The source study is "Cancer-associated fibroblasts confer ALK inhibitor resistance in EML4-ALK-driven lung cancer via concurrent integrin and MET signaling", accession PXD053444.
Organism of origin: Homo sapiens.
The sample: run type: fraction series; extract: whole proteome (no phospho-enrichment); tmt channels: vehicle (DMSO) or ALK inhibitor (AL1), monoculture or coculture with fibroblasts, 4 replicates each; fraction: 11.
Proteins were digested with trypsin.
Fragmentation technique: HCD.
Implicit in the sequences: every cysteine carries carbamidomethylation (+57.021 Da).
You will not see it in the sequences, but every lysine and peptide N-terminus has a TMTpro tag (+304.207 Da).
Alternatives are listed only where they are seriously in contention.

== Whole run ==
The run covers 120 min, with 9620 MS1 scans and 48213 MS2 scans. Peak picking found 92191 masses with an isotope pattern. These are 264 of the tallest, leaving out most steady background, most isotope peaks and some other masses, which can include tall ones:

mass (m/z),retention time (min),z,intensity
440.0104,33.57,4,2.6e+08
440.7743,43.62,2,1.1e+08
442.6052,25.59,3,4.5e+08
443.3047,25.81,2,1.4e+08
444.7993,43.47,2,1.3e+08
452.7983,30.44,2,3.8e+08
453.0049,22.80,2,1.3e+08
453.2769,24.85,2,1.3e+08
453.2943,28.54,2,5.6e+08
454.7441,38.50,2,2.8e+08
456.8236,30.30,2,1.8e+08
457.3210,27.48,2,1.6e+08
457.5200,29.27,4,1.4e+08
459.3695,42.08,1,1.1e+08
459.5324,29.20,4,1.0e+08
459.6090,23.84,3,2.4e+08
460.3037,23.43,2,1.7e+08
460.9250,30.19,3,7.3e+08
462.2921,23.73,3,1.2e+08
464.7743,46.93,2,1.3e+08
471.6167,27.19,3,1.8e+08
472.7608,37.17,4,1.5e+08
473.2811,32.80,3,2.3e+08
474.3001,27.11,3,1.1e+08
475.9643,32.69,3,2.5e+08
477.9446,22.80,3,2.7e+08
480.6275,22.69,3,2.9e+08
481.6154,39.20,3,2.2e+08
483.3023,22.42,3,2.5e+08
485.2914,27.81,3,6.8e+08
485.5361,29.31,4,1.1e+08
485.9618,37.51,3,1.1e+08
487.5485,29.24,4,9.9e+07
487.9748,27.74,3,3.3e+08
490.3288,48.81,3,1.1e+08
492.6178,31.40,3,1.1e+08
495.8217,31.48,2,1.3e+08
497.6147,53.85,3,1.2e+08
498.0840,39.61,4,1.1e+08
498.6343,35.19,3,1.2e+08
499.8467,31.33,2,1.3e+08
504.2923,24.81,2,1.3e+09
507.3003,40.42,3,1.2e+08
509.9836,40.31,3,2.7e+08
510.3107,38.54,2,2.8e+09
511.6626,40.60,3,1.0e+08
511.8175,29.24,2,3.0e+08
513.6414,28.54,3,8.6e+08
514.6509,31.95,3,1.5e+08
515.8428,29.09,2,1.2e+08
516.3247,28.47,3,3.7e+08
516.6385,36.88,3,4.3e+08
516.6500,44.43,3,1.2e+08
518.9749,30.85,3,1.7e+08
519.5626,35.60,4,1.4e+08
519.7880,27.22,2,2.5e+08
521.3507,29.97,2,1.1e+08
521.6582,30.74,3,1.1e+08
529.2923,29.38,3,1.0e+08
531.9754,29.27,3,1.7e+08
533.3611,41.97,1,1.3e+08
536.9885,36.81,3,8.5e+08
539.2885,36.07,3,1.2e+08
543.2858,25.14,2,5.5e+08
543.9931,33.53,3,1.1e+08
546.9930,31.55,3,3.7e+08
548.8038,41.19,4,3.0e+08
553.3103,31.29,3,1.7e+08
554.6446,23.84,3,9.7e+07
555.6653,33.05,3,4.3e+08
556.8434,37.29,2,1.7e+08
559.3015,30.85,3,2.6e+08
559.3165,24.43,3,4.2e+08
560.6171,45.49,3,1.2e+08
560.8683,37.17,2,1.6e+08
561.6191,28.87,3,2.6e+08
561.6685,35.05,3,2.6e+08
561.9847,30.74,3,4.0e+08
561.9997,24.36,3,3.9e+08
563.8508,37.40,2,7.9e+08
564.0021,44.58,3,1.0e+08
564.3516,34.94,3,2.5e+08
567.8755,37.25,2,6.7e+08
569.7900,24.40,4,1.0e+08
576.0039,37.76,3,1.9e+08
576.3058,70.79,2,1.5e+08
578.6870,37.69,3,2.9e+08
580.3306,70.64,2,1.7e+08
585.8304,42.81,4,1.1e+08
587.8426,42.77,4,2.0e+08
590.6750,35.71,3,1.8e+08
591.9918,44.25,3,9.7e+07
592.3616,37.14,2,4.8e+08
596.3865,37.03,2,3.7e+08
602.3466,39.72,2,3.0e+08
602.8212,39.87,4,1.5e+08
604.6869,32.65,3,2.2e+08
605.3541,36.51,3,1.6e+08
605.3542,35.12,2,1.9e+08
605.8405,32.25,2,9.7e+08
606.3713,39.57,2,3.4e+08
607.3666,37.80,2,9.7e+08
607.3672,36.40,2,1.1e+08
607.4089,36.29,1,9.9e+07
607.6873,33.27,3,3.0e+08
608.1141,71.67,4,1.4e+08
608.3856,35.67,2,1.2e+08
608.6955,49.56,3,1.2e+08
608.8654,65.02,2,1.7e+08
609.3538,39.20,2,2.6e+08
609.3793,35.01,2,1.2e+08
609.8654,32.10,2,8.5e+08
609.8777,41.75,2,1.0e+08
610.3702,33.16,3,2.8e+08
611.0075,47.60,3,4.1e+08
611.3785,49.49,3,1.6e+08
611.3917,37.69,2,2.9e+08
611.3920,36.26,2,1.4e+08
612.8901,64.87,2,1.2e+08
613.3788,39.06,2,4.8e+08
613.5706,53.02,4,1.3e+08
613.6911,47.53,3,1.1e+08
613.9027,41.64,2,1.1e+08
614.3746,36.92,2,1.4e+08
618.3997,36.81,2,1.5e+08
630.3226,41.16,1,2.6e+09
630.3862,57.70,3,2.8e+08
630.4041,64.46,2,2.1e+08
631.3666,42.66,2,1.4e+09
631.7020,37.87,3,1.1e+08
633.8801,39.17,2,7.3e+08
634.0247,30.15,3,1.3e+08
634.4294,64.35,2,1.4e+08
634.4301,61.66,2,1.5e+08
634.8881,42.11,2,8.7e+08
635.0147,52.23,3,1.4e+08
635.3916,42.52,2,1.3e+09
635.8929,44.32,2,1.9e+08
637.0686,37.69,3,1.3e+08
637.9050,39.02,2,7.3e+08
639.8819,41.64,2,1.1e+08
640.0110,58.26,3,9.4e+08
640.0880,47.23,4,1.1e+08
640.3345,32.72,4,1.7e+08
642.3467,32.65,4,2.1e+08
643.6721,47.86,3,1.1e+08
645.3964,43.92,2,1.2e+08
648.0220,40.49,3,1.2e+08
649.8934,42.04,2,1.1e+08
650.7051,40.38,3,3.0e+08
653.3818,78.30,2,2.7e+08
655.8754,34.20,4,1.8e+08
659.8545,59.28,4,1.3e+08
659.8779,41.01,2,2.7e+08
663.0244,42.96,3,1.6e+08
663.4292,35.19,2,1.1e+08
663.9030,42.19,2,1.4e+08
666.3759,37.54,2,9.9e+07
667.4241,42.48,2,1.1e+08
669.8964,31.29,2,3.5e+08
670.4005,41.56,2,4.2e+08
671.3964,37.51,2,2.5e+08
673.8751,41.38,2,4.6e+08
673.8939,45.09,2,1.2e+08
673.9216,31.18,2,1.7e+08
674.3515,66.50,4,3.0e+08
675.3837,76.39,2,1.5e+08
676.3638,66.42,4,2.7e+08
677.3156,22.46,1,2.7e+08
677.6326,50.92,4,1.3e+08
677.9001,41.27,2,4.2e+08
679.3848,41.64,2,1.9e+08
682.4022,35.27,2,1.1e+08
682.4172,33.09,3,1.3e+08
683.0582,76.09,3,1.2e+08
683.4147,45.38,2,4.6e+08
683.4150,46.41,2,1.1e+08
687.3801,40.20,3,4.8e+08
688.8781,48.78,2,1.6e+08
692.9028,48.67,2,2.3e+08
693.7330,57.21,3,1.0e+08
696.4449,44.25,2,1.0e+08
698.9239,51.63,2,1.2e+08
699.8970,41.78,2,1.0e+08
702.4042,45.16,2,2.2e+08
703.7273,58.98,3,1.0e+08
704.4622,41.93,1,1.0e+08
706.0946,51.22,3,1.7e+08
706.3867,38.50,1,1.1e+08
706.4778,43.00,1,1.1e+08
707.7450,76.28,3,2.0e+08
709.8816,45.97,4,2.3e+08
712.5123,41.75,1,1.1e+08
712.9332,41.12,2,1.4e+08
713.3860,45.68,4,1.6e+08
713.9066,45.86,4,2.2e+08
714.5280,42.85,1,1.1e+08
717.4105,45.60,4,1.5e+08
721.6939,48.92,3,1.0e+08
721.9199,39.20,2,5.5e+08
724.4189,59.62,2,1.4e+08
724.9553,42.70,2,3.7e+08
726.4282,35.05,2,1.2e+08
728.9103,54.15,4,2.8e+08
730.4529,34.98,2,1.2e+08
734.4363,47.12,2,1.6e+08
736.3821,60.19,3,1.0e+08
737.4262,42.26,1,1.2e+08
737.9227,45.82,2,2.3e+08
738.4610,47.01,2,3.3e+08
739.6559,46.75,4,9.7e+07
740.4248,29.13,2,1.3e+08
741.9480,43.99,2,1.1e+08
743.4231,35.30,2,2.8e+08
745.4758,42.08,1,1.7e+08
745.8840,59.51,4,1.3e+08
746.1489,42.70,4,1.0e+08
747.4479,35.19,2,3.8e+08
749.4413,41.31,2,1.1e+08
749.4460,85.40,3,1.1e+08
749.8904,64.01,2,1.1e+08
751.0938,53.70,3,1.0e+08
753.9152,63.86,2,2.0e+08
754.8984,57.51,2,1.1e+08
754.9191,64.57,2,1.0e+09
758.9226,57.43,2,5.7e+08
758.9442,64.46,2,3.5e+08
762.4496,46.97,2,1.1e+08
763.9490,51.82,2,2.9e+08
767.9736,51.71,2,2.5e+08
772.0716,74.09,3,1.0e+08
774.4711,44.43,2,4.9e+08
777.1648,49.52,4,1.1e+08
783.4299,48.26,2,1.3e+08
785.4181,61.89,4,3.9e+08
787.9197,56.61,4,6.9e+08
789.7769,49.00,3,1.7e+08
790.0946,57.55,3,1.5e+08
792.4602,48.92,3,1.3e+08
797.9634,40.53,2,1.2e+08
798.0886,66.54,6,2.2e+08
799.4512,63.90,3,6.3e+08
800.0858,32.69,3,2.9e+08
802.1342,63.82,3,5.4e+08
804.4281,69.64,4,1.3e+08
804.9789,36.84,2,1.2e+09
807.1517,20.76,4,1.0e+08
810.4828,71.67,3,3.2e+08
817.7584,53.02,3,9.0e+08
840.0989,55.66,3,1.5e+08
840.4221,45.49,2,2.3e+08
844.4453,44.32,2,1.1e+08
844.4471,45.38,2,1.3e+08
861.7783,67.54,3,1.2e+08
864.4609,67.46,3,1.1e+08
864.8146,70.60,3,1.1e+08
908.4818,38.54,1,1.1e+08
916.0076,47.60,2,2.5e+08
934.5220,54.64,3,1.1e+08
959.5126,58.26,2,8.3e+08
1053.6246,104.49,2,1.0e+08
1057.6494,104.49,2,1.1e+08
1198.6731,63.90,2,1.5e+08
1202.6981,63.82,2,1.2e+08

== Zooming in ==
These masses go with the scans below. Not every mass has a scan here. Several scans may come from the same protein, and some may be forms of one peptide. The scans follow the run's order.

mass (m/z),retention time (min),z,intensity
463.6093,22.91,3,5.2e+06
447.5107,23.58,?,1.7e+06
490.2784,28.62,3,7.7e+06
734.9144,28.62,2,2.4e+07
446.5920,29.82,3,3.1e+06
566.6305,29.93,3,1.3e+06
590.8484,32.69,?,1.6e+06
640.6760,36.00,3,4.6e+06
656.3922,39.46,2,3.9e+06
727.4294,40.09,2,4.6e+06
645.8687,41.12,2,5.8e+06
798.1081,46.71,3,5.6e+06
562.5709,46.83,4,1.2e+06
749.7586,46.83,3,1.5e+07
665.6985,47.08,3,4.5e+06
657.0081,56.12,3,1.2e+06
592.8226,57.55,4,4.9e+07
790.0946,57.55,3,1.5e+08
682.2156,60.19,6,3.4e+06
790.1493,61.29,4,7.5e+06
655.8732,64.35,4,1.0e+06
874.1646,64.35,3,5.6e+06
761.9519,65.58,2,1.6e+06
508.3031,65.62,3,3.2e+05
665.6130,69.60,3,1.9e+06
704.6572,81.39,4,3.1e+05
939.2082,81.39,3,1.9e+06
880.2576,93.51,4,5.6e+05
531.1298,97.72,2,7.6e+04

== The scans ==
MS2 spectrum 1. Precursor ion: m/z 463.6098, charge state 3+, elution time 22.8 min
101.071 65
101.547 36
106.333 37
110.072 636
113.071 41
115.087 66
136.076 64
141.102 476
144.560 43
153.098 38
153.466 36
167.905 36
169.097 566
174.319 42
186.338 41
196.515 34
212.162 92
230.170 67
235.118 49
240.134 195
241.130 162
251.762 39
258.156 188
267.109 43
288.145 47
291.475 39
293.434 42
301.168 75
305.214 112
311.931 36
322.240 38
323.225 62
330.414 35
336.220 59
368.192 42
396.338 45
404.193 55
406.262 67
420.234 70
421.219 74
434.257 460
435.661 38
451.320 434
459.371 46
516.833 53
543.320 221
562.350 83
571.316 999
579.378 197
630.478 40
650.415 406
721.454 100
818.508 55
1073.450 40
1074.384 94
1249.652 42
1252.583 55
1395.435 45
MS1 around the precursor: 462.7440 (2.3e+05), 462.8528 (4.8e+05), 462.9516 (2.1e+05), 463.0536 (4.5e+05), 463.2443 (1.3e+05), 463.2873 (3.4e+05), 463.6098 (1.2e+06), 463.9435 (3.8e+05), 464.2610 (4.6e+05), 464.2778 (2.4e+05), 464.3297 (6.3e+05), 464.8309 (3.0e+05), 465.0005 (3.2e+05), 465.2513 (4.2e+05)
Fragment assignments: [(451.320, "y1 +K"), (579.378, "y2 +Q"), (650.415, "y3 +A"), (721.454, "y4 +A"), (818.508, "y5 +P"), (434.257, "b1 +E"), (571.316, "b2 +H"), (562.350, "y2-NH3"), (406.262, "a1"), (543.320, "a2"), (141.102, "PA-CO internal"), (169.097, "PA internal"), (235.118, "HP internal"), (240.134, "PAA internal"), (368.192, "PAAQ internal"), (101.071, "immonium Q"), (110.072, "immonium H"), (305.214, "cleaved tag")]
Possible sequences:
1. EHPAAQK	99%
Protein: Junctional cadherin 5-associated protein (JCAD, Q9P266)

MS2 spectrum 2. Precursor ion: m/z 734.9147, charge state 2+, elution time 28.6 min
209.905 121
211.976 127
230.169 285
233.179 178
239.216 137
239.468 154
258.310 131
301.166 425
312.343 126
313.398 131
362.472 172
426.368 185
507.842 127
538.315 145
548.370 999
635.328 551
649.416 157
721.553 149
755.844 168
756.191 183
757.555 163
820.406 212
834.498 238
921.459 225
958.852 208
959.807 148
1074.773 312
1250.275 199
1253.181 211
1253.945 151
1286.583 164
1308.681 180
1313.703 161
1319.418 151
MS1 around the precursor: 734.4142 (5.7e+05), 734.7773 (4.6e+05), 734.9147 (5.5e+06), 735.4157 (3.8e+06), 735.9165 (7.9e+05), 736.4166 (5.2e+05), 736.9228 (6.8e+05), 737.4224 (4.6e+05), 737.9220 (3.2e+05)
Fragment assignments: [(548.370, "y2 +PK"), (649.416, "y3 +T"), (834.498, "y5 +GQ"), (635.328, "b4"), (820.406, "b6 +GQ"), (921.459, "b7 +T")]
Possible sequences:
1. SGADGQTPK	90%
Protein: Trans-Golgi network integral membrane protein 2 (TGOLN2, O43493)

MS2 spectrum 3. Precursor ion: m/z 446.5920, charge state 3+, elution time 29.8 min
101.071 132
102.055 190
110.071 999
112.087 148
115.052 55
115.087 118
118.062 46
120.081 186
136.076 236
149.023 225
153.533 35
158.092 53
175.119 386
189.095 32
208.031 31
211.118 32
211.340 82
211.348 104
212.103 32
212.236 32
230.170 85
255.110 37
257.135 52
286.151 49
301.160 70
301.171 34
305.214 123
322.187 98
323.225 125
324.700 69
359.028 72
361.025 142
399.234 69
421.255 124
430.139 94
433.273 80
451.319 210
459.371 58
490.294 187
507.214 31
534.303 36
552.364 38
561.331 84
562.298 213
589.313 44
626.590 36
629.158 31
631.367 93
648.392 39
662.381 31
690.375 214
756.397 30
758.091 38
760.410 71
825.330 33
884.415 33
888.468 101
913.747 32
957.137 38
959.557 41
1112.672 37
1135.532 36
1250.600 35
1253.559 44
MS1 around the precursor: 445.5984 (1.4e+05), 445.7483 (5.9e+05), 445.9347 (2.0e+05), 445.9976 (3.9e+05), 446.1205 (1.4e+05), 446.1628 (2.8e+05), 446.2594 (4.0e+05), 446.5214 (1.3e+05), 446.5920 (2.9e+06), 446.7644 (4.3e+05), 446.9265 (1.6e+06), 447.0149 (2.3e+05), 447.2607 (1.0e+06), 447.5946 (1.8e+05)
Fragment assignments: [(175.119, "y1 +R"), (322.187, "y2 +F"), (421.255, "y3 +V"), (648.392, "y5 +AR"), (324.700, "y5(2+)"), (433.273, "b1 +Q"), (490.294, "b2 +G"), (561.331, "b3 +A"), (690.375, "b4 +E"), (158.092, "y1-NH3"), (631.367, "y5-NH3"), (760.410, "y6-NH3"), (888.468, "y8-NH3"), (662.381, "a4"), (101.071, "immonium Q"), (102.055, "immonium E"), (112.087, "immonium R-NH3"), (120.081, "immonium F"), (305.214, "cleaved tag")]
Possible sequences:
1. QGAEARVFR	99%
Protein: EKC/KEOPS complex subunit TP53RK (TP53RK, Q96S44)

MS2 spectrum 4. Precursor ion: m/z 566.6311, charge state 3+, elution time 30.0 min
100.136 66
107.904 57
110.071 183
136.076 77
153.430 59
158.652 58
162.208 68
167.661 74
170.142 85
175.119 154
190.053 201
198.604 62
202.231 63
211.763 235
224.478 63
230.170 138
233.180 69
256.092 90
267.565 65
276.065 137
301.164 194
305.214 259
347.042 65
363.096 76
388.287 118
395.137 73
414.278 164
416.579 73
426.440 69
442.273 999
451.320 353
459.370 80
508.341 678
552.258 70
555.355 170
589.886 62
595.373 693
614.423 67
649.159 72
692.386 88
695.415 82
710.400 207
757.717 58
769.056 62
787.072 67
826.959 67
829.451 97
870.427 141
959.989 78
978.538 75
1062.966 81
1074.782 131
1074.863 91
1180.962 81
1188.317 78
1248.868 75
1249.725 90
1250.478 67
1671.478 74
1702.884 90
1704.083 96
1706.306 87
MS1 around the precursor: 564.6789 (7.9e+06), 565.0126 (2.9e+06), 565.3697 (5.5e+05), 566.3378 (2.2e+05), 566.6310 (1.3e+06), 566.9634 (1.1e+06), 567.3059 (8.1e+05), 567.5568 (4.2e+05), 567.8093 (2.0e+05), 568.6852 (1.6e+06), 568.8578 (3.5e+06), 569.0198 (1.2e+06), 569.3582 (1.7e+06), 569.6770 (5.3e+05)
Fragment assignments: [(451.320, "y1 +K"), (508.341, "y2 +G"), (595.373, "y3 +S"), (710.400, "y4 +D"), (870.427, "y5 +C"), (442.273, "b1 +H"), (555.355, "b2 +I"), (552.258, "b7(2+)"), (692.386, "y4-H2O"), (695.415, "b4-H2O"), (414.278, "a1"), (276.065, "DC internal"), (363.096, "CDS internal"), (110.071, "immonium H"), (305.214, "cleaved tag")]
Possible sequences:
1. HIGTDCDSGK	99%
Protein: Thrombomodulin (THBD, P07204)

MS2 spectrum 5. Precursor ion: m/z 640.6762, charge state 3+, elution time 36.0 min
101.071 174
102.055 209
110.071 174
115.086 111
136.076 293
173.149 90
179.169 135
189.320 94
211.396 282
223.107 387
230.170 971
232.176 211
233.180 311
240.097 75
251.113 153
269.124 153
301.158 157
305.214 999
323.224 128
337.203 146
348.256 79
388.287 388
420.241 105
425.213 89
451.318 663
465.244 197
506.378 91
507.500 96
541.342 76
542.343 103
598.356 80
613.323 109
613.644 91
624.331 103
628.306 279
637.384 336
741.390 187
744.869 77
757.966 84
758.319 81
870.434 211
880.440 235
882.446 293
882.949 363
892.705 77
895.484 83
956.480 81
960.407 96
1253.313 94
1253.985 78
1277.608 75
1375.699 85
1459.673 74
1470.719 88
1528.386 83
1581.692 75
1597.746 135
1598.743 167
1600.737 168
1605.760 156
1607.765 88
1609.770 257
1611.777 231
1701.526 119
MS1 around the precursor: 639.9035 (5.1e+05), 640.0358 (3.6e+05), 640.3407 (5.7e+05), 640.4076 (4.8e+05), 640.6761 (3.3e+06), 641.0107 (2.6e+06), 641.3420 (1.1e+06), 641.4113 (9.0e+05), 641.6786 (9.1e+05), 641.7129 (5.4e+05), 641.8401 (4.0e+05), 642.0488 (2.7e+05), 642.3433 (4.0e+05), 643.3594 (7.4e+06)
Fragment assignments: [(451.318, "y1 +K"), (637.384, "y3 +GE"), (465.244, "b1 +C"), (628.306, "b2 +Y"), (741.390, "b3 +L"), (870.434, "b4 +E"), (101.071, "immonium Q"), (102.055, "immonium E"), (136.076, "immonium Y"), (305.214, "cleaved tag")]
Possible sequences:
1. CYLEREQGEK	99%
Protein: DNA mismatch repair protein Msh2 (MSH2, P43246)

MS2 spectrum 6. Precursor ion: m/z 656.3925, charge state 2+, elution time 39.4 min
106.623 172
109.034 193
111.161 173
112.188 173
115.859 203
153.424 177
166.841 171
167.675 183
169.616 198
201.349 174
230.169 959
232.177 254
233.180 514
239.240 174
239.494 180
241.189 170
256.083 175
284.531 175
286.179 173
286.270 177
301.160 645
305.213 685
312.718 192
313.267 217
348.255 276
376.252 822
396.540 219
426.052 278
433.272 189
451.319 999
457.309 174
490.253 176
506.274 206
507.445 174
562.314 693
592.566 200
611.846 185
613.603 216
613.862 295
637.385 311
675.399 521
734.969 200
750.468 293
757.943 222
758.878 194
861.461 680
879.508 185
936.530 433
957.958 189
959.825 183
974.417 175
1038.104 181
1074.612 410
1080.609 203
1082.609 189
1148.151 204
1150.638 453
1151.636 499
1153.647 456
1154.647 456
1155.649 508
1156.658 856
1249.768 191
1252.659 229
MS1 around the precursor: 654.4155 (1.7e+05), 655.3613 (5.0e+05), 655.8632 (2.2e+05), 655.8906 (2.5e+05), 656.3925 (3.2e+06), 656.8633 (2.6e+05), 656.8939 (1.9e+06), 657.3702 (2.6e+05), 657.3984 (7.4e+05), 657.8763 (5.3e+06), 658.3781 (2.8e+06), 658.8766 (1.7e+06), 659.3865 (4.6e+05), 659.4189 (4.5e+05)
Fragment assignments: [(451.319, "y1 +K"), (637.385, "y3 +AD"), (750.468, "y4 +L"), (879.508, "y5 +E"), (936.530, "y6 +G"), (376.252, "b1 +A"), (433.272, "b2 +G"), (562.314, "b3 +E"), (675.399, "b4 +L"), (861.461, "b6 +AD"), (348.255, "a1"), (305.213, "cleaved tag")]
Possible sequences:
1. AGELADK	98%
Protein: Probable ATP-dependent RNA helicase DDX23 (DDX23, Q9BUQ8)

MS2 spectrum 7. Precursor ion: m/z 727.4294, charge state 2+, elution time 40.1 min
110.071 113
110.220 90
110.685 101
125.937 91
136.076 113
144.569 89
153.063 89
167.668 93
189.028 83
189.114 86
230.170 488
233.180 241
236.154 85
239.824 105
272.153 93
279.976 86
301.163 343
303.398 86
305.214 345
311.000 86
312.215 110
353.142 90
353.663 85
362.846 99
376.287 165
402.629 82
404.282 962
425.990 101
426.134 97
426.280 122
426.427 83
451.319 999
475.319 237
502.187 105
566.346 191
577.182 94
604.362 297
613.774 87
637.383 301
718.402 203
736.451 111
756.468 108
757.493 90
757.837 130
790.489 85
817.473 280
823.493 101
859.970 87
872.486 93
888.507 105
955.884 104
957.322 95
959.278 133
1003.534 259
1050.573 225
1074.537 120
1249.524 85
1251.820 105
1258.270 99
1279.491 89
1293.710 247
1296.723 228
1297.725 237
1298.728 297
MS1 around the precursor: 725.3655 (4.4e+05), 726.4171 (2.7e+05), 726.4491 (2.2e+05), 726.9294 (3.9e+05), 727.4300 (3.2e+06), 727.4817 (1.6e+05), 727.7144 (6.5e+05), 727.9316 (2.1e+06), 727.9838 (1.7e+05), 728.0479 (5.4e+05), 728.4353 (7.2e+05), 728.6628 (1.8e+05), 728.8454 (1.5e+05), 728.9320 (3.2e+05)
Fragment assignments: [(451.319, "y1 +K"), (566.346, "y2 +D"), (637.383, "y3 +A"), (736.451, "y4 +V"), (1050.573, "y7 +AEN"), (404.282, "b1 +V"), (475.319, "b2 +A"), (604.362, "b3 +E"), (718.402, "b4 +N"), (817.473, "b5 +V"), (888.507, "b6 +A"), (1003.534, "b7 +D"), (376.287, "a1"), (305.214, "cleaved tag")]
Possible sequences:
1. VAENVADK	99%
Protein: Protein GOLM2 (GOLM2, Q6P4E1)

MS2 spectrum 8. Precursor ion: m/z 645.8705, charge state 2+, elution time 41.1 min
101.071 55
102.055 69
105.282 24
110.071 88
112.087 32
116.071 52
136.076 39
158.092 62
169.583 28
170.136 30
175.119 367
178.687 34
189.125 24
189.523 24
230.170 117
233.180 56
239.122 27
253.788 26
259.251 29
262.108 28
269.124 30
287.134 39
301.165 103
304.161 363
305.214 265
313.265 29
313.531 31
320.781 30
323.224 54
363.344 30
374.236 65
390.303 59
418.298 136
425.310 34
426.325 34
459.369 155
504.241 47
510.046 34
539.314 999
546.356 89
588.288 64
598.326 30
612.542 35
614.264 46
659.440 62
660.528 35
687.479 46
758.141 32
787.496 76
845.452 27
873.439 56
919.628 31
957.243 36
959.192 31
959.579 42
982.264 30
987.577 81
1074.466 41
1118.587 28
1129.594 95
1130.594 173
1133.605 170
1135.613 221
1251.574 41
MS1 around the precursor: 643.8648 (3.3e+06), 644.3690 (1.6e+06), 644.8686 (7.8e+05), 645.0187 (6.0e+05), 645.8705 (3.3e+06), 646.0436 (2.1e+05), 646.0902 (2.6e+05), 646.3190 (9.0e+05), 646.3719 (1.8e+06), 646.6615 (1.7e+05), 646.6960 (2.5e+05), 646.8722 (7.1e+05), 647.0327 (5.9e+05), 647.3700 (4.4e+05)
Fragment assignments: [(175.119, "y1 +R"), (304.161, "y2 +E"), (504.241, "y4 +AE"), (873.439, "y7 +QLQ"), (418.298, "b1 +L"), (546.356, "b2 +Q"), (659.440, "b3 +L"), (787.496, "b4 +Q"), (987.577, "b6 +AE"), (158.092, "y1-NH3"), (287.134, "y2-NH3"), (390.303, "a1"), (959.579, "a6"), (101.071, "immonium Q"), (102.055, "immonium E"), (112.087, "immonium R-NH3"), (305.214, "cleaved tag")]
Possible sequences:
1. LQLQAEER	95%
Protein: Fibroblast growth factor 2 (FGF2, P09038)

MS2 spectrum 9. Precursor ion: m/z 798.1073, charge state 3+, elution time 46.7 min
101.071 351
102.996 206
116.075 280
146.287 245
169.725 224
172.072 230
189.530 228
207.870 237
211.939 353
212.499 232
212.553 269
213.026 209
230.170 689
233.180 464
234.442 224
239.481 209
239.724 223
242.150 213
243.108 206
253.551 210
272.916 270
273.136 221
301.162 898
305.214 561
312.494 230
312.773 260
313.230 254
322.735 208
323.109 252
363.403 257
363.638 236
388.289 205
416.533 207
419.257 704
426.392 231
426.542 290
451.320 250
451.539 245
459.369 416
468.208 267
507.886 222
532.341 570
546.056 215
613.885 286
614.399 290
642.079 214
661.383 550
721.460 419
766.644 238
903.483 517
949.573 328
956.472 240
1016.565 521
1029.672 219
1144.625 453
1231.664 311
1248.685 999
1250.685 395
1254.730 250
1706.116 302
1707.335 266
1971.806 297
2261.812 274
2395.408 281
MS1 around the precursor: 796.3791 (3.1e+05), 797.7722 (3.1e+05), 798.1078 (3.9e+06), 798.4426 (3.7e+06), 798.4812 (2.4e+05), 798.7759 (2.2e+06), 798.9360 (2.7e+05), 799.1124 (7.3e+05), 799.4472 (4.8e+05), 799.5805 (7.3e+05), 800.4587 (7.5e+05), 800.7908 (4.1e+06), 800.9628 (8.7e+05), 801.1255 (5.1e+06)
Fragment assignments: [(451.320, "y1 +K"), (721.460, "y3 +RN"), (949.573, "y5 +LD"), (1248.685, "y8 +PSD"), (419.257, "b1 +N"), (532.341, "b2 +L"), (661.383, "b3 +E"), (903.483, "b6 +NGA"), (1016.565, "b7 +L"), (1144.625, "b8 +Q"), (1231.664, "y8-NH3"), (242.150, "GAL internal"), (243.108, "NGA internal"), (101.071, "immonium Q"), (305.214, "cleaved tag")]
Possible sequences:
1. NLENGALQPSDLDRNK	99%
Protein: Serine/threonine-protein kinase 24 (STK24, Q9Y6E0)

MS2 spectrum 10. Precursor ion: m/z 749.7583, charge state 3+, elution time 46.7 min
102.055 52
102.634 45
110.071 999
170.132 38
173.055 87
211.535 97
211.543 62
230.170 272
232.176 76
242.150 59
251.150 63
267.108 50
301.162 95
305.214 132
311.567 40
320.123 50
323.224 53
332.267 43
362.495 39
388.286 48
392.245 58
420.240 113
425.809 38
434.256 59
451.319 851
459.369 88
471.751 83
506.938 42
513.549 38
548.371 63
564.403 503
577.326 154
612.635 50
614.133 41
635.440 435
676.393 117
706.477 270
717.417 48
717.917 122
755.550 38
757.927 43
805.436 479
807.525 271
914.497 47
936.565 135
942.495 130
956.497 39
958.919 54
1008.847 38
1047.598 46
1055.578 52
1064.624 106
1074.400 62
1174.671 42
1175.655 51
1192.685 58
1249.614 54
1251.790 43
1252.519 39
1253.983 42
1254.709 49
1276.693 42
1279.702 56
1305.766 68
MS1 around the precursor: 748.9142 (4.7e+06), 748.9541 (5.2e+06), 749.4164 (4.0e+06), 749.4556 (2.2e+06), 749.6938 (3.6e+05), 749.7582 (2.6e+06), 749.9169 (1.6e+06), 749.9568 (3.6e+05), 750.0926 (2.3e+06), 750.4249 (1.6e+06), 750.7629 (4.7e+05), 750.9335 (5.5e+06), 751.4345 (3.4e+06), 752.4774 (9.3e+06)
Fragment assignments: [(451.319, "y1 +K"), (564.403, "y2 +L"), (635.440, "y3 +A"), (706.477, "y4 +A"), (807.525, "y5 +T"), (936.565, "y6 +E"), (1064.624, "y7 +Q"), (1192.685, "y8 +Q"), (1305.766, "y9 +L"), (392.245, "b1 +S"), (577.326, "b3 +GQ"), (676.393, "b4 +V"), (805.436, "b5 +E"), (942.495, "b6 +H"), (471.751, "b6(2+)"), (1055.578, "b7 +L"), (1047.598, "y7-NH3"), (1174.671, "y8-H2O"), (1175.655, "y8-NH3"), (914.497, "a6"), (242.150, "LQ internal"), (251.150, "HL internal"), (267.108, "EH internal"), (102.055, "immonium E"), (110.071, "immonium H"), (305.214, "cleaved tag")]
Possible sequences:
1. SGQVEHLQQETAALK	99%
Protein: Golgin subfamily A member 3 (GOLGA3, Q08378)

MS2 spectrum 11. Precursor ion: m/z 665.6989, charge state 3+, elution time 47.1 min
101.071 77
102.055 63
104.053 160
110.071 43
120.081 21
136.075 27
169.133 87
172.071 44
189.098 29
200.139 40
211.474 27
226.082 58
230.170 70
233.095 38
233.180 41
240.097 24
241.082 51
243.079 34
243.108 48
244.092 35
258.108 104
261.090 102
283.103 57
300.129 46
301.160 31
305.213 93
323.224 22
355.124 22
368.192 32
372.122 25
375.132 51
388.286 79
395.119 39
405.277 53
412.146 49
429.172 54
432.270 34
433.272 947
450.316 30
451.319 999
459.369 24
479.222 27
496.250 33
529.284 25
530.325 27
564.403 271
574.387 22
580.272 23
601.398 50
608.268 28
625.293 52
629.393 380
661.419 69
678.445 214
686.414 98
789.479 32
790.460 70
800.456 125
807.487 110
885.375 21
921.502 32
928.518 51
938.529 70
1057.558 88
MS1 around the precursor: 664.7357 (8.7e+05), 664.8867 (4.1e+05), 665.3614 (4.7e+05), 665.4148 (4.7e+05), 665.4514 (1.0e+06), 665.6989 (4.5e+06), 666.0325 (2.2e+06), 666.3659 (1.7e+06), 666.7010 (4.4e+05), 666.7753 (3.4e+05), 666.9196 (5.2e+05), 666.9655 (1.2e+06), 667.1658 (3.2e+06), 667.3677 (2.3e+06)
Fragment assignments: [(451.319, "y1 +K"), (564.403, "y2 +L"), (678.445, "y3 +N"), (807.487, "y4 +E"), (938.529, "y5 +M"), (433.272, "b1 +Q"), (530.325, "b2 +P"), (629.393, "b3 +V"), (686.414, "b4 +G"), (800.456, "b5 +N"), (928.518, "b6 +Q"), (1057.558, "b7 +E"), (661.419, "y3-NH3"), (789.479, "y4-H2O"), (790.460, "y4-NH3"), (921.502, "y5-NH3"), (405.277, "a1"), (601.398, "a3"), (172.071, "GN internal"), (226.082, "EN-H2O internal"), (233.095, "EM-CO internal"), (240.097, "QE-H2O internal"), (243.079, "EM-H2O internal"), (243.108, "NQ internal"), (244.092, "EN internal"), (258.108, "QE internal"), (261.090, "EM internal"), (300.129, "GNQ internal"), (368.192, "PVGN internal"), (375.132, "MEN internal"), (429.172, "GNQE internal"), (496.250, "PVGNQ internal"), (625.293, "PVGNQE internal"), (101.071, "immonium Q"), (102.055, "immonium E"), (104.053, "immonium M"), (305.213, "cleaved tag")]
Possible sequences:
1. QPVGNQEMENLK	99%
Protein: Golgin subfamily A member 3 (GOLGA3, Q08378)

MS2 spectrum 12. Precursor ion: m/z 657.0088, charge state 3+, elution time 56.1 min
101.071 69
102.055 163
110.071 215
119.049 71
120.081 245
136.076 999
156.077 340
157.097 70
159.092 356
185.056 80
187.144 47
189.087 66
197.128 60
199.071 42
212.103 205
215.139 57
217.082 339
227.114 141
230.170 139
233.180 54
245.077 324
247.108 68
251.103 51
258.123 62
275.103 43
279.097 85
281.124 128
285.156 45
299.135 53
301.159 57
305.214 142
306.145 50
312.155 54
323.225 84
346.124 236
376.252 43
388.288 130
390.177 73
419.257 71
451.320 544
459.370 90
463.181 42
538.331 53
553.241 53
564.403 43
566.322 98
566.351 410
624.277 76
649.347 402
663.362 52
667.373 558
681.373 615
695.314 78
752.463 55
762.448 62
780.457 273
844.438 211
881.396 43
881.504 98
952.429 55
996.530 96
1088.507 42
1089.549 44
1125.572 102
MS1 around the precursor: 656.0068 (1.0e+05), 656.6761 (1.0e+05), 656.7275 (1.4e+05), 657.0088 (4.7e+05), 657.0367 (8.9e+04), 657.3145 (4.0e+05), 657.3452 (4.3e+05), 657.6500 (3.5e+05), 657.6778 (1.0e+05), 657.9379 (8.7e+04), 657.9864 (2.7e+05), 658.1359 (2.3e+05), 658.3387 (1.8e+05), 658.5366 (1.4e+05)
Fragment assignments: [(451.320, "y1 +K"), (566.351, "y2 +D"), (681.373, "y3 +D"), (844.438, "y4 +Y"), (1088.507, "y6 +DE"), (419.257, "b2 +GG"), (566.322, "b3 +F"), (667.373, "b4 +T"), (780.457, "b5 +I"), (881.504, "b6 +T"), (996.530, "b7 +D"), (1125.572, "b8 +E"), (663.362, "y3-H2O"), (762.448, "b5-H2O"), (538.331, "a3"), (752.463, "a5"), (187.144, "TI-CO internal"), (189.087, "TD-CO internal"), (197.128, "TI-H2O internal"), (199.071, "TD-H2O internal"), (215.139, "TI internal"), (217.082, "TD internal"), (245.077, "DE internal"), (251.103, "YD-CO internal"), (279.097, "YD internal"), (306.145, "GFT internal"), (346.124, "TDE internal"), (102.055, "immonium E"), (120.081, "immonium F"), (136.076, "immonium Y"), (305.214, "cleaved tag")]
Possible sequences:
1. GGFTITDEYDDK	99%
Protein: Isoform 3 of Sodium/calcium exchanger 1 (SLC8A1, P32418-2)

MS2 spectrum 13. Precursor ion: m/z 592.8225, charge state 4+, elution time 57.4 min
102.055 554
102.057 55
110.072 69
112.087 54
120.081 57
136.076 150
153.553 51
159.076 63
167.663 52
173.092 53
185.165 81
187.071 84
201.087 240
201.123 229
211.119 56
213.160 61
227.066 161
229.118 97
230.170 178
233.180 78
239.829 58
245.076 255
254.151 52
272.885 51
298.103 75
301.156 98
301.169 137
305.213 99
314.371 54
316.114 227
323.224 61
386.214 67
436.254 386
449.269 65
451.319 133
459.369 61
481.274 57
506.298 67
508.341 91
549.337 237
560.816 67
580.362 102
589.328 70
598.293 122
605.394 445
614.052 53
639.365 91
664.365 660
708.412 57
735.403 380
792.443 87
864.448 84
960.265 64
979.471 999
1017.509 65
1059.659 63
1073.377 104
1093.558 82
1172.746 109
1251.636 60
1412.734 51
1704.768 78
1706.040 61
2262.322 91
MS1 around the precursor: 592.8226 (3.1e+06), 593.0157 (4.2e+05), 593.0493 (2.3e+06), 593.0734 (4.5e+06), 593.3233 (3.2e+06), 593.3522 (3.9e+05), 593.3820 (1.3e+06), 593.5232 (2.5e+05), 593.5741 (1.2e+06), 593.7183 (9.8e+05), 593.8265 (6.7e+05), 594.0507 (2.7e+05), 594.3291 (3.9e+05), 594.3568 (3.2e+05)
Fragment assignments: [(451.319, "y1 +K"), (580.362, "y2 +E"), (792.443, "y4 +PD"), (560.816, "y7(2+) +TAR"), (589.328, "y8(2+) +G"), (436.254, "b1 +M"), (549.337, "b2 +L"), (664.365, "b3 +D"), (735.403, "b4 +A"), (864.448, "b5 +E"), (979.471, "b6 +D"), (298.103, "DAE-H2O internal"), (316.114, "DAE internal"), (386.214, "GTAR internal"), (102.055, "immonium E"), (112.087, "immonium R-NH3"), (305.213, "cleaved tag")]
Possible sequences:
1. MLDAEDIVGTARPDEK	99%
Protein: Alpha-actinin-1 (ACTN1, P12814)

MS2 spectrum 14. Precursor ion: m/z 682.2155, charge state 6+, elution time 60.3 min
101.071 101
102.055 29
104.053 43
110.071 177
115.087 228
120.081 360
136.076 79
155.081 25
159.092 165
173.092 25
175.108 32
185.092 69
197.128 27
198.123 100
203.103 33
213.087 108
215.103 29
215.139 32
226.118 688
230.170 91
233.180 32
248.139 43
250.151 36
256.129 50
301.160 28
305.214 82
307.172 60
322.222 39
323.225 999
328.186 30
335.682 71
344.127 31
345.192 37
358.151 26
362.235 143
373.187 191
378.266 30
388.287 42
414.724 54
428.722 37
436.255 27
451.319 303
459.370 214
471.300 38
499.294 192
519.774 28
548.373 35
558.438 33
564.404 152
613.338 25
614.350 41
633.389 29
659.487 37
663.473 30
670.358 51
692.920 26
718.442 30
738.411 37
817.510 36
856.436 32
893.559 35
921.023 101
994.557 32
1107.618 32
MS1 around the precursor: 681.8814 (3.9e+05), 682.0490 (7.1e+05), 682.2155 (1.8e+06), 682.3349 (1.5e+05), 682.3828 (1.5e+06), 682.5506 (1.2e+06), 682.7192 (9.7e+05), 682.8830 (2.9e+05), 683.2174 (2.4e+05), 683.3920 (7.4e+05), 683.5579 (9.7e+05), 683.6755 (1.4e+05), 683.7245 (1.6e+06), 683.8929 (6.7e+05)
Fragment assignments: -
Possible sequences: unidentified

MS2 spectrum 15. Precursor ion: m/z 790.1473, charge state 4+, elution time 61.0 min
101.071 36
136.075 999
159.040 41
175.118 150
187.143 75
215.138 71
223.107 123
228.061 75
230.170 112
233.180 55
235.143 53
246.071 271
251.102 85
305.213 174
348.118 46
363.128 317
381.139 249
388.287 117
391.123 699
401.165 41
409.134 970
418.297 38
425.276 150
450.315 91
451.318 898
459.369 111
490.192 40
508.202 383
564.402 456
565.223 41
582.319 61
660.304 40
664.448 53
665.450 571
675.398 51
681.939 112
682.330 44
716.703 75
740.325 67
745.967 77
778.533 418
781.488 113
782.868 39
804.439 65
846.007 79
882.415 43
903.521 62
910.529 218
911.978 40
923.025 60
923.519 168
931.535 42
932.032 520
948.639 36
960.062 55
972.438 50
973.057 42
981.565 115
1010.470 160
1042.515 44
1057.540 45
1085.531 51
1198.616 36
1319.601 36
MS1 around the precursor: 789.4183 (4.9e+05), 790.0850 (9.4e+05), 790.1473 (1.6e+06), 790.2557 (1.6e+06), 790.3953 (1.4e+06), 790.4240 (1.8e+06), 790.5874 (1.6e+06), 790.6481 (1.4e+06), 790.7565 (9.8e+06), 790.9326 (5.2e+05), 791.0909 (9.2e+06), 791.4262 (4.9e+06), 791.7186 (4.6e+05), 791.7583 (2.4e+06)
Fragment assignments: [(175.118, "y1 +R"), (682.330, "y5"), (882.415, "y7 +AE"), (1010.470, "y8 +Q"), (1319.601, "y11 +PPD"), (660.304, "y11(2+)"), (582.319, "b2 +NY"), (1042.515, "b6"), (716.703, "b15(3+)"), (101.071, "immonium Q"), (136.075, "immonium Y"), (305.213, "cleaved tag")]
Possible sequences:
1. NYITMDELRRELPPDQAEYCIAR	90%
Protein: Alpha-actinin-1 (ACTN1, P12814)

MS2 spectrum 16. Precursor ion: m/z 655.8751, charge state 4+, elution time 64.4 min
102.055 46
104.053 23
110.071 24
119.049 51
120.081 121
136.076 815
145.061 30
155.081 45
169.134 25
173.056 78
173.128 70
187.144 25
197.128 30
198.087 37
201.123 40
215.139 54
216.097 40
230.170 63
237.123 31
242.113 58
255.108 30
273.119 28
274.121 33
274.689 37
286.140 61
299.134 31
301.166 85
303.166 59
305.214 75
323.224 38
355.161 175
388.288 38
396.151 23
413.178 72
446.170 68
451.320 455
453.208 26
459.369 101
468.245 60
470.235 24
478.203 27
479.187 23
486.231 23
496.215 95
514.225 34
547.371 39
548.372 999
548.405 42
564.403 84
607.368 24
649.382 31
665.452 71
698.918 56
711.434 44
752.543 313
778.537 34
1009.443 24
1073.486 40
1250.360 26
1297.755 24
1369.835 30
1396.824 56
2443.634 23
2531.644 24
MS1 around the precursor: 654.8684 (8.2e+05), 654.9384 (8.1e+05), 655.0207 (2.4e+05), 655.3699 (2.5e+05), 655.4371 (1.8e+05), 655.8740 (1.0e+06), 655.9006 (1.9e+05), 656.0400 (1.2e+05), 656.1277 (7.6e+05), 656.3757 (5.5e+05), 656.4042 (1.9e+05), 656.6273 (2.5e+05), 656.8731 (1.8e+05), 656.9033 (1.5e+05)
Fragment assignments: [(451.320, "y1 +K"), (548.372, "y2 +P"), (274.689, "y2(2+)"), (711.434, "y3 +Y"), (1297.755, "b8"), (649.382, "b8(2+)"), (1396.824, "b9 +V"), (698.918, "b9(2+)"), (145.061, "GS internal"), (155.081, "PG internal"), (169.134, "VP-CO internal"), (187.144, "TL-CO internal"), (197.128, "VP internal"), (198.087, "NT-H2O internal"), (215.139, "TL internal"), (216.097, "NT internal"), (242.113, "PGS internal"), (255.108, "GNT-H2O internal"), (273.119, "GNT internal"), (299.134, "PGSG internal"), (413.178, "PGSGN internal"), (514.225, "PGSGNT internal"), (120.081, "immonium F"), (136.076, "immonium Y"), (305.214, "cleaved tag")]
Possible sequences:
1. RTLLFTFNVPGSGNTYPK	90%
Protein: PAT complex subunit CCDC47 (CCDC47, Q96A33)

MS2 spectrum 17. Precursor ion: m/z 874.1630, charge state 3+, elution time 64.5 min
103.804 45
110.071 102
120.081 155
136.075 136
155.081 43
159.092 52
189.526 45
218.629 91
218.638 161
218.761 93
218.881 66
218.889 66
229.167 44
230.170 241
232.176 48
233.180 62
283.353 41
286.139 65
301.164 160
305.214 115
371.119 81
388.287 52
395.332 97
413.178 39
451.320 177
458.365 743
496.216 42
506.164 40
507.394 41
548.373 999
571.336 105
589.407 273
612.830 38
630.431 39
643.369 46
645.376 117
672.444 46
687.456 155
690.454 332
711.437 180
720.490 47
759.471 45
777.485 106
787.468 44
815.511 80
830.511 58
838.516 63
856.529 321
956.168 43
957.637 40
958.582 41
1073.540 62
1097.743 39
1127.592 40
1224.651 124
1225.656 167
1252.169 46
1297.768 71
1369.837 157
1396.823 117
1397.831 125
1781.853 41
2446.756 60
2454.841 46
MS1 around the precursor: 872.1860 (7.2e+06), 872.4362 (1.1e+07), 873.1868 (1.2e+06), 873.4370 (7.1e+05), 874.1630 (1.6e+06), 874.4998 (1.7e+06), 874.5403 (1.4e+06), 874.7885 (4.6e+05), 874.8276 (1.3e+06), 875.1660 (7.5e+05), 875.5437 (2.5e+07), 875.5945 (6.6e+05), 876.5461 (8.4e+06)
Same neutral mass as scan 16, in a different charge state and at about the same time. Recurring here: scan 16's b8, b9, y1, y2 and y3.
Fragment assignments: [(451.320, "y1 +K"), (548.373, "y2 +P"), (711.437, "y3 +Y"), (1127.592, "y8"), (1224.651, "y9 +P"), (612.830, "y9(2+)"), (1297.768, "b8"), (1396.823, "b9 +V"), (413.178, "PGSGN internal"), (120.081, "immonium F"), (136.075, "immonium Y"), (305.214, "cleaved tag"), (1225.656, "y9 M+1"), (1397.831, "b9 M+1")]
Possible sequences:
1. RTLLFTFNVPGSGNTYPK	90%
Protein: PAT complex subunit CCDC47 (CCDC47, Q96A33)

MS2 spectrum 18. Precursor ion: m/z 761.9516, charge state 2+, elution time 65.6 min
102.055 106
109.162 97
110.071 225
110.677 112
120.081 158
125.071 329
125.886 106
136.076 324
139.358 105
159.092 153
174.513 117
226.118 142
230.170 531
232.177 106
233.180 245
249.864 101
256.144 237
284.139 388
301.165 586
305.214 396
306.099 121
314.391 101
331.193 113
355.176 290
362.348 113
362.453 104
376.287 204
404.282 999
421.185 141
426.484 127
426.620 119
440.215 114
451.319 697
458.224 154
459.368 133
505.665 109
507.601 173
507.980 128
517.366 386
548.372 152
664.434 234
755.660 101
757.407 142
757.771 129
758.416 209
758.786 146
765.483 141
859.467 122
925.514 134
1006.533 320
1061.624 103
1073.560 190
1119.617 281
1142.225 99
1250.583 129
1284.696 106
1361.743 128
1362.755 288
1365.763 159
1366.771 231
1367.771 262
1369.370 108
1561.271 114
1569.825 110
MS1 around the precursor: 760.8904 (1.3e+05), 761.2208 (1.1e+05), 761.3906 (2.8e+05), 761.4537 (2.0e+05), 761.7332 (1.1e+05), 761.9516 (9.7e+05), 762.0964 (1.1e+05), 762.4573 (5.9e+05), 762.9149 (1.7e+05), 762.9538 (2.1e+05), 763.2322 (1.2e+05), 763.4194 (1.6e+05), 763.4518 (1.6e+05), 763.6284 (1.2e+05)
Fragment assignments: [(451.319, "y1 +K"), (758.416, "y3 +CF"), (859.467, "y4 +T"), (1006.533, "y5 +F"), (1119.617, "y6 +L"), (404.282, "b1 +V"), (517.366, "b2 +L"), (664.434, "b3 +F"), (765.483, "b4 +T"), (925.514, "b5 +C"), (376.287, "a1"), (120.081, "immonium F"), (305.214, "cleaved tag")]
Possible sequences:
1. VLFTCFK	99%
Protein: DNA topoisomerase 2-alpha (TOP2A, P11388) (or a close relative)

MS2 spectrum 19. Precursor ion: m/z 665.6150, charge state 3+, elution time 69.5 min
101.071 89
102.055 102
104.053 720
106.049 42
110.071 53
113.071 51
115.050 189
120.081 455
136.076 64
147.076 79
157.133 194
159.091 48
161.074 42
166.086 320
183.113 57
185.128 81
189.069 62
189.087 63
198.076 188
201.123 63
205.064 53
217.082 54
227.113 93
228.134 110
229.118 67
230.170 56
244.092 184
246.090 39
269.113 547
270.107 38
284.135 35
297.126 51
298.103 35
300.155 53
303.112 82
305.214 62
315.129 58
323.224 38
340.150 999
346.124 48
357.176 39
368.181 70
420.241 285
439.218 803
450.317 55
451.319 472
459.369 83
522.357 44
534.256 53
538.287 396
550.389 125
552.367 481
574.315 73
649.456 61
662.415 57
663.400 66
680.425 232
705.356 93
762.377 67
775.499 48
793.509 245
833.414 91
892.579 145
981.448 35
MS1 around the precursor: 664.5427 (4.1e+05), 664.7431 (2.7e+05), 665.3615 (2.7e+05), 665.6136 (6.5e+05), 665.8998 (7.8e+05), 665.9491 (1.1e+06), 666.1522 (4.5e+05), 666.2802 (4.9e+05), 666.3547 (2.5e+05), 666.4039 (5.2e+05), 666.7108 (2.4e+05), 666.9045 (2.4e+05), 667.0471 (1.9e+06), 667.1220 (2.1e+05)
Fragment assignments: [(166.086, "y1 +F"), (297.126, "y2 +M"), (420.241, "b1 +D"), (574.315, "b3 +PG"), (705.356, "b4 +M"), (762.377, "b5 +G"), (833.414, "b6 +A"), (246.090, "GMG internal"), (303.112, "GGMG internal"), (104.053, "immonium M"), (120.081, "immonium F"), (305.214, "cleaved tag")]
Possible sequences:
1. DPGMGAM(ox)GGMGGGMGGGMF	60%
2. DPGMGAMGGMGGGM(ox)GGGMF	15%
3. DPGMGAMGGM(ox)GGGMGGGMF	15%
The fragments leave the site open.
Protein: 60 kDa heat shock protein, mitochondrial (HSPD1, P10809)

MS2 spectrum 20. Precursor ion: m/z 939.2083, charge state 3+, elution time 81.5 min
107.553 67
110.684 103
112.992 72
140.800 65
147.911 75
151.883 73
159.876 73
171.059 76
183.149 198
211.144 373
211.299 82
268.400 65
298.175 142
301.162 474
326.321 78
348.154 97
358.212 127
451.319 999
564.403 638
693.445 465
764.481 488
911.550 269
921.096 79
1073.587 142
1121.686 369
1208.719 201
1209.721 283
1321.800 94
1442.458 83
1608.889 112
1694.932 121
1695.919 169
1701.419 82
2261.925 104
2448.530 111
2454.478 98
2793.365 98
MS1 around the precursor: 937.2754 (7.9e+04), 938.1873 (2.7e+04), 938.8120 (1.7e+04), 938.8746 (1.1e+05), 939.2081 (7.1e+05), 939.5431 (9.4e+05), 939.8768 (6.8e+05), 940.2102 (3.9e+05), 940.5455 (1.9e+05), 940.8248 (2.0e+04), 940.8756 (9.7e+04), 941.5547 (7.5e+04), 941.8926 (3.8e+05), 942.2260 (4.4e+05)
Fragment assignments: [(451.319, "y1 +K"), (564.403, "y2 +L"), (693.445, "y3 +E"), (764.481, "y4 +A"), (911.550, "y5 +F"), (1121.686, "y7 +PL"), (1208.719, "y8 +S"), (1321.800, "y9 +I"), (1694.932, "b12"), (183.149, "PL-CO internal"), (211.144, "PL internal"), (298.175, "ISP internal"), (348.154, "FAE internal"), (358.212, "PLF internal"), (1209.721, "y8 M+1")]
Possible sequences:
1. RPFSQCLSTIISPLFAELK	90%
Protein: Serine/threonine-protein kinase 24 (STK24, Q9Y6E0)

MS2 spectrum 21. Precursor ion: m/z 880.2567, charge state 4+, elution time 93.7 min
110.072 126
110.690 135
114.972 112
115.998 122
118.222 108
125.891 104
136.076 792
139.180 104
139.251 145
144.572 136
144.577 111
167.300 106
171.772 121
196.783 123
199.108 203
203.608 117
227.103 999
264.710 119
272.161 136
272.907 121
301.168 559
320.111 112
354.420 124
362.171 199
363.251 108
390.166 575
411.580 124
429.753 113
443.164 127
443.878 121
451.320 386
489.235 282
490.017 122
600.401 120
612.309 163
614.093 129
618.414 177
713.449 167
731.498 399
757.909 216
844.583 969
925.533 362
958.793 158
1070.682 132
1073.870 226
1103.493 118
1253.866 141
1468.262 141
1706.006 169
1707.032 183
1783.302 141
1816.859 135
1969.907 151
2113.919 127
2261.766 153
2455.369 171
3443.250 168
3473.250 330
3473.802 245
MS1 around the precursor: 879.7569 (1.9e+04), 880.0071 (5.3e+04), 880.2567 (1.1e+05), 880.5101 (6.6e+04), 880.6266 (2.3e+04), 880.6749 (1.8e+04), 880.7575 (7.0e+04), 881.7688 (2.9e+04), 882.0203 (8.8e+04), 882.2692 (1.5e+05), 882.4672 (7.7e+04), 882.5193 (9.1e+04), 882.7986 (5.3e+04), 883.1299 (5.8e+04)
Fragment assignments: [(451.320, "y1 +K"), (713.449, "y3 +YV"), (925.533, "y5 +PD"), (618.414, "b3 +LLS"), (731.498, "b4 +L"), (844.583, "b5 +L"), (1070.682, "b7 +PE"), (600.401, "b3-H2O"), (362.171, "PYT internal"), (390.166, "PEY internal"), (489.235, "PEYV internal"), (612.309, "PYTIH internal"), (110.072, "immonium H"), (136.076, "immonium Y")]
Possible sequences:
1. LLSLLPEYVVPYTIHLLAHDPDYVK selected as M+1	90%
Protein: Sister chromatid cohesion protein PDS5 homolog B (PDS5B, Q9NTI5)

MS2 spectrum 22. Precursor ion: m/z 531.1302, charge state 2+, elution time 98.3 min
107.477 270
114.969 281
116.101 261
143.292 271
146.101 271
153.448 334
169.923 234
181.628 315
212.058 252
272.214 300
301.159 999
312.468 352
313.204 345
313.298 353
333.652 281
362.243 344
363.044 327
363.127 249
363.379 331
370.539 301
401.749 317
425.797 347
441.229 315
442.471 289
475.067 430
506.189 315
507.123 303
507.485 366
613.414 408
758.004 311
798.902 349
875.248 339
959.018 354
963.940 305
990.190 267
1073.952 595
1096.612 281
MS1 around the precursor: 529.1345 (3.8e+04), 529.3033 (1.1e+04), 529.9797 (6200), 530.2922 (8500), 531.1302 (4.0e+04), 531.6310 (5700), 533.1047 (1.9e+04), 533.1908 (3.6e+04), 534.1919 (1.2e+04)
Fragment assignments: -
Possible sequences: unidentified

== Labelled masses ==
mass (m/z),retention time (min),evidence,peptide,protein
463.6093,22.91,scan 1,EHPAAQK,JCAD
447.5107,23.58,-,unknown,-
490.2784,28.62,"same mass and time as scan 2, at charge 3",SGADGQTPK,TGOLN2
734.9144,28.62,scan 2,SGADGQTPK,TGOLN2
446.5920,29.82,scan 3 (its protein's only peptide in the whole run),QGAEARVFR,TP53RK (rests on one peptide)
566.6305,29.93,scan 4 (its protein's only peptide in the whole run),HIGTDCDSGK,THBD (rests on one peptide)
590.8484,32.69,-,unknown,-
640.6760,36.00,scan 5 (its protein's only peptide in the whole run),CYLEREQGEK,MSH2 (rests on one peptide)
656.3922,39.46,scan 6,AGELADK,DDX23
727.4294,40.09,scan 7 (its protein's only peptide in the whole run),VAENVADK,GOLM2 (rests on one peptide)
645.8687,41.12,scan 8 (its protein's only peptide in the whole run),LQLQAEER,FGF2 (rests on one peptide)
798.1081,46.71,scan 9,NLENGALQPSDLDRNK,STK24
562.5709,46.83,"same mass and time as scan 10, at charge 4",SGQVEHLQQETAALK,GOLGA3
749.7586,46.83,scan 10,SGQVEHLQQETAALK,GOLGA3
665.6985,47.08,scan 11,QPVGNQEMENLK,GOLGA3
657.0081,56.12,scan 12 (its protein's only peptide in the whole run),GGFTITDEYDDK,SLC8A1 (rests on one peptide)
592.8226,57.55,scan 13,MLDAEDIVGTARPDEK,ACTN1
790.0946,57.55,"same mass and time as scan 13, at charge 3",MLDAEDIVGTARPDEK,ACTN1
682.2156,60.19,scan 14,unknown,-
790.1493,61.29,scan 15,NYITMDELRRELPPDQAEYCIAR,ACTN1
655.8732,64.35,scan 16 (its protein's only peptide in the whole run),RTLLFTFNVPGSGNTYPK,CCDC47 (rests on one peptide)
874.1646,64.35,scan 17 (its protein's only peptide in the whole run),RTLLFTFNVPGSGNTYPK,CCDC47 (rests on one peptide)
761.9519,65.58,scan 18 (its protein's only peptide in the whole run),VLFTCFK,TOP2A (or a close relative) (rests on one peptide)
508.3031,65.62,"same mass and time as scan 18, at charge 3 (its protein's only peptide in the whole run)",VLFTCFK,TOP2A (or a close relative) (rests on one peptide)
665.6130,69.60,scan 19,DPGMGAM(ox)GGMGGGMGGGMF (site uncertain),HSPD1
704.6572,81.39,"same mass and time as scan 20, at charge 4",RPFSQCLSTIISPLFAELK,STK24
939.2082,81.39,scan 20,RPFSQCLSTIISPLFAELK,STK24
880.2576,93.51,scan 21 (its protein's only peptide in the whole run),LLSLLPEYVVPYTIHLLAHDPDYVK selected as M+1,PDS5B (rests on one peptide)
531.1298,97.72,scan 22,unknown,-

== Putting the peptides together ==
- Scans 9 and 20: 2 peptides of Serine/threonine-protein kinase 24 (STK24, Q9Y6E0). These scans cover residues 348-363 and 370-388 of its 443 residues.
- Scans 10 and 11: 2 peptides of Golgin subfamily A member 3 (GOLGA3, Q08378). These scans cover residues 821-835 and 1279-1290 of its 1498 residues.
- Scans 13 and 15: 2 peptides of Alpha-actinin-1 (ACTN1, P12814). These scans cover residues 221-236 and 841-863 of its 892 residues.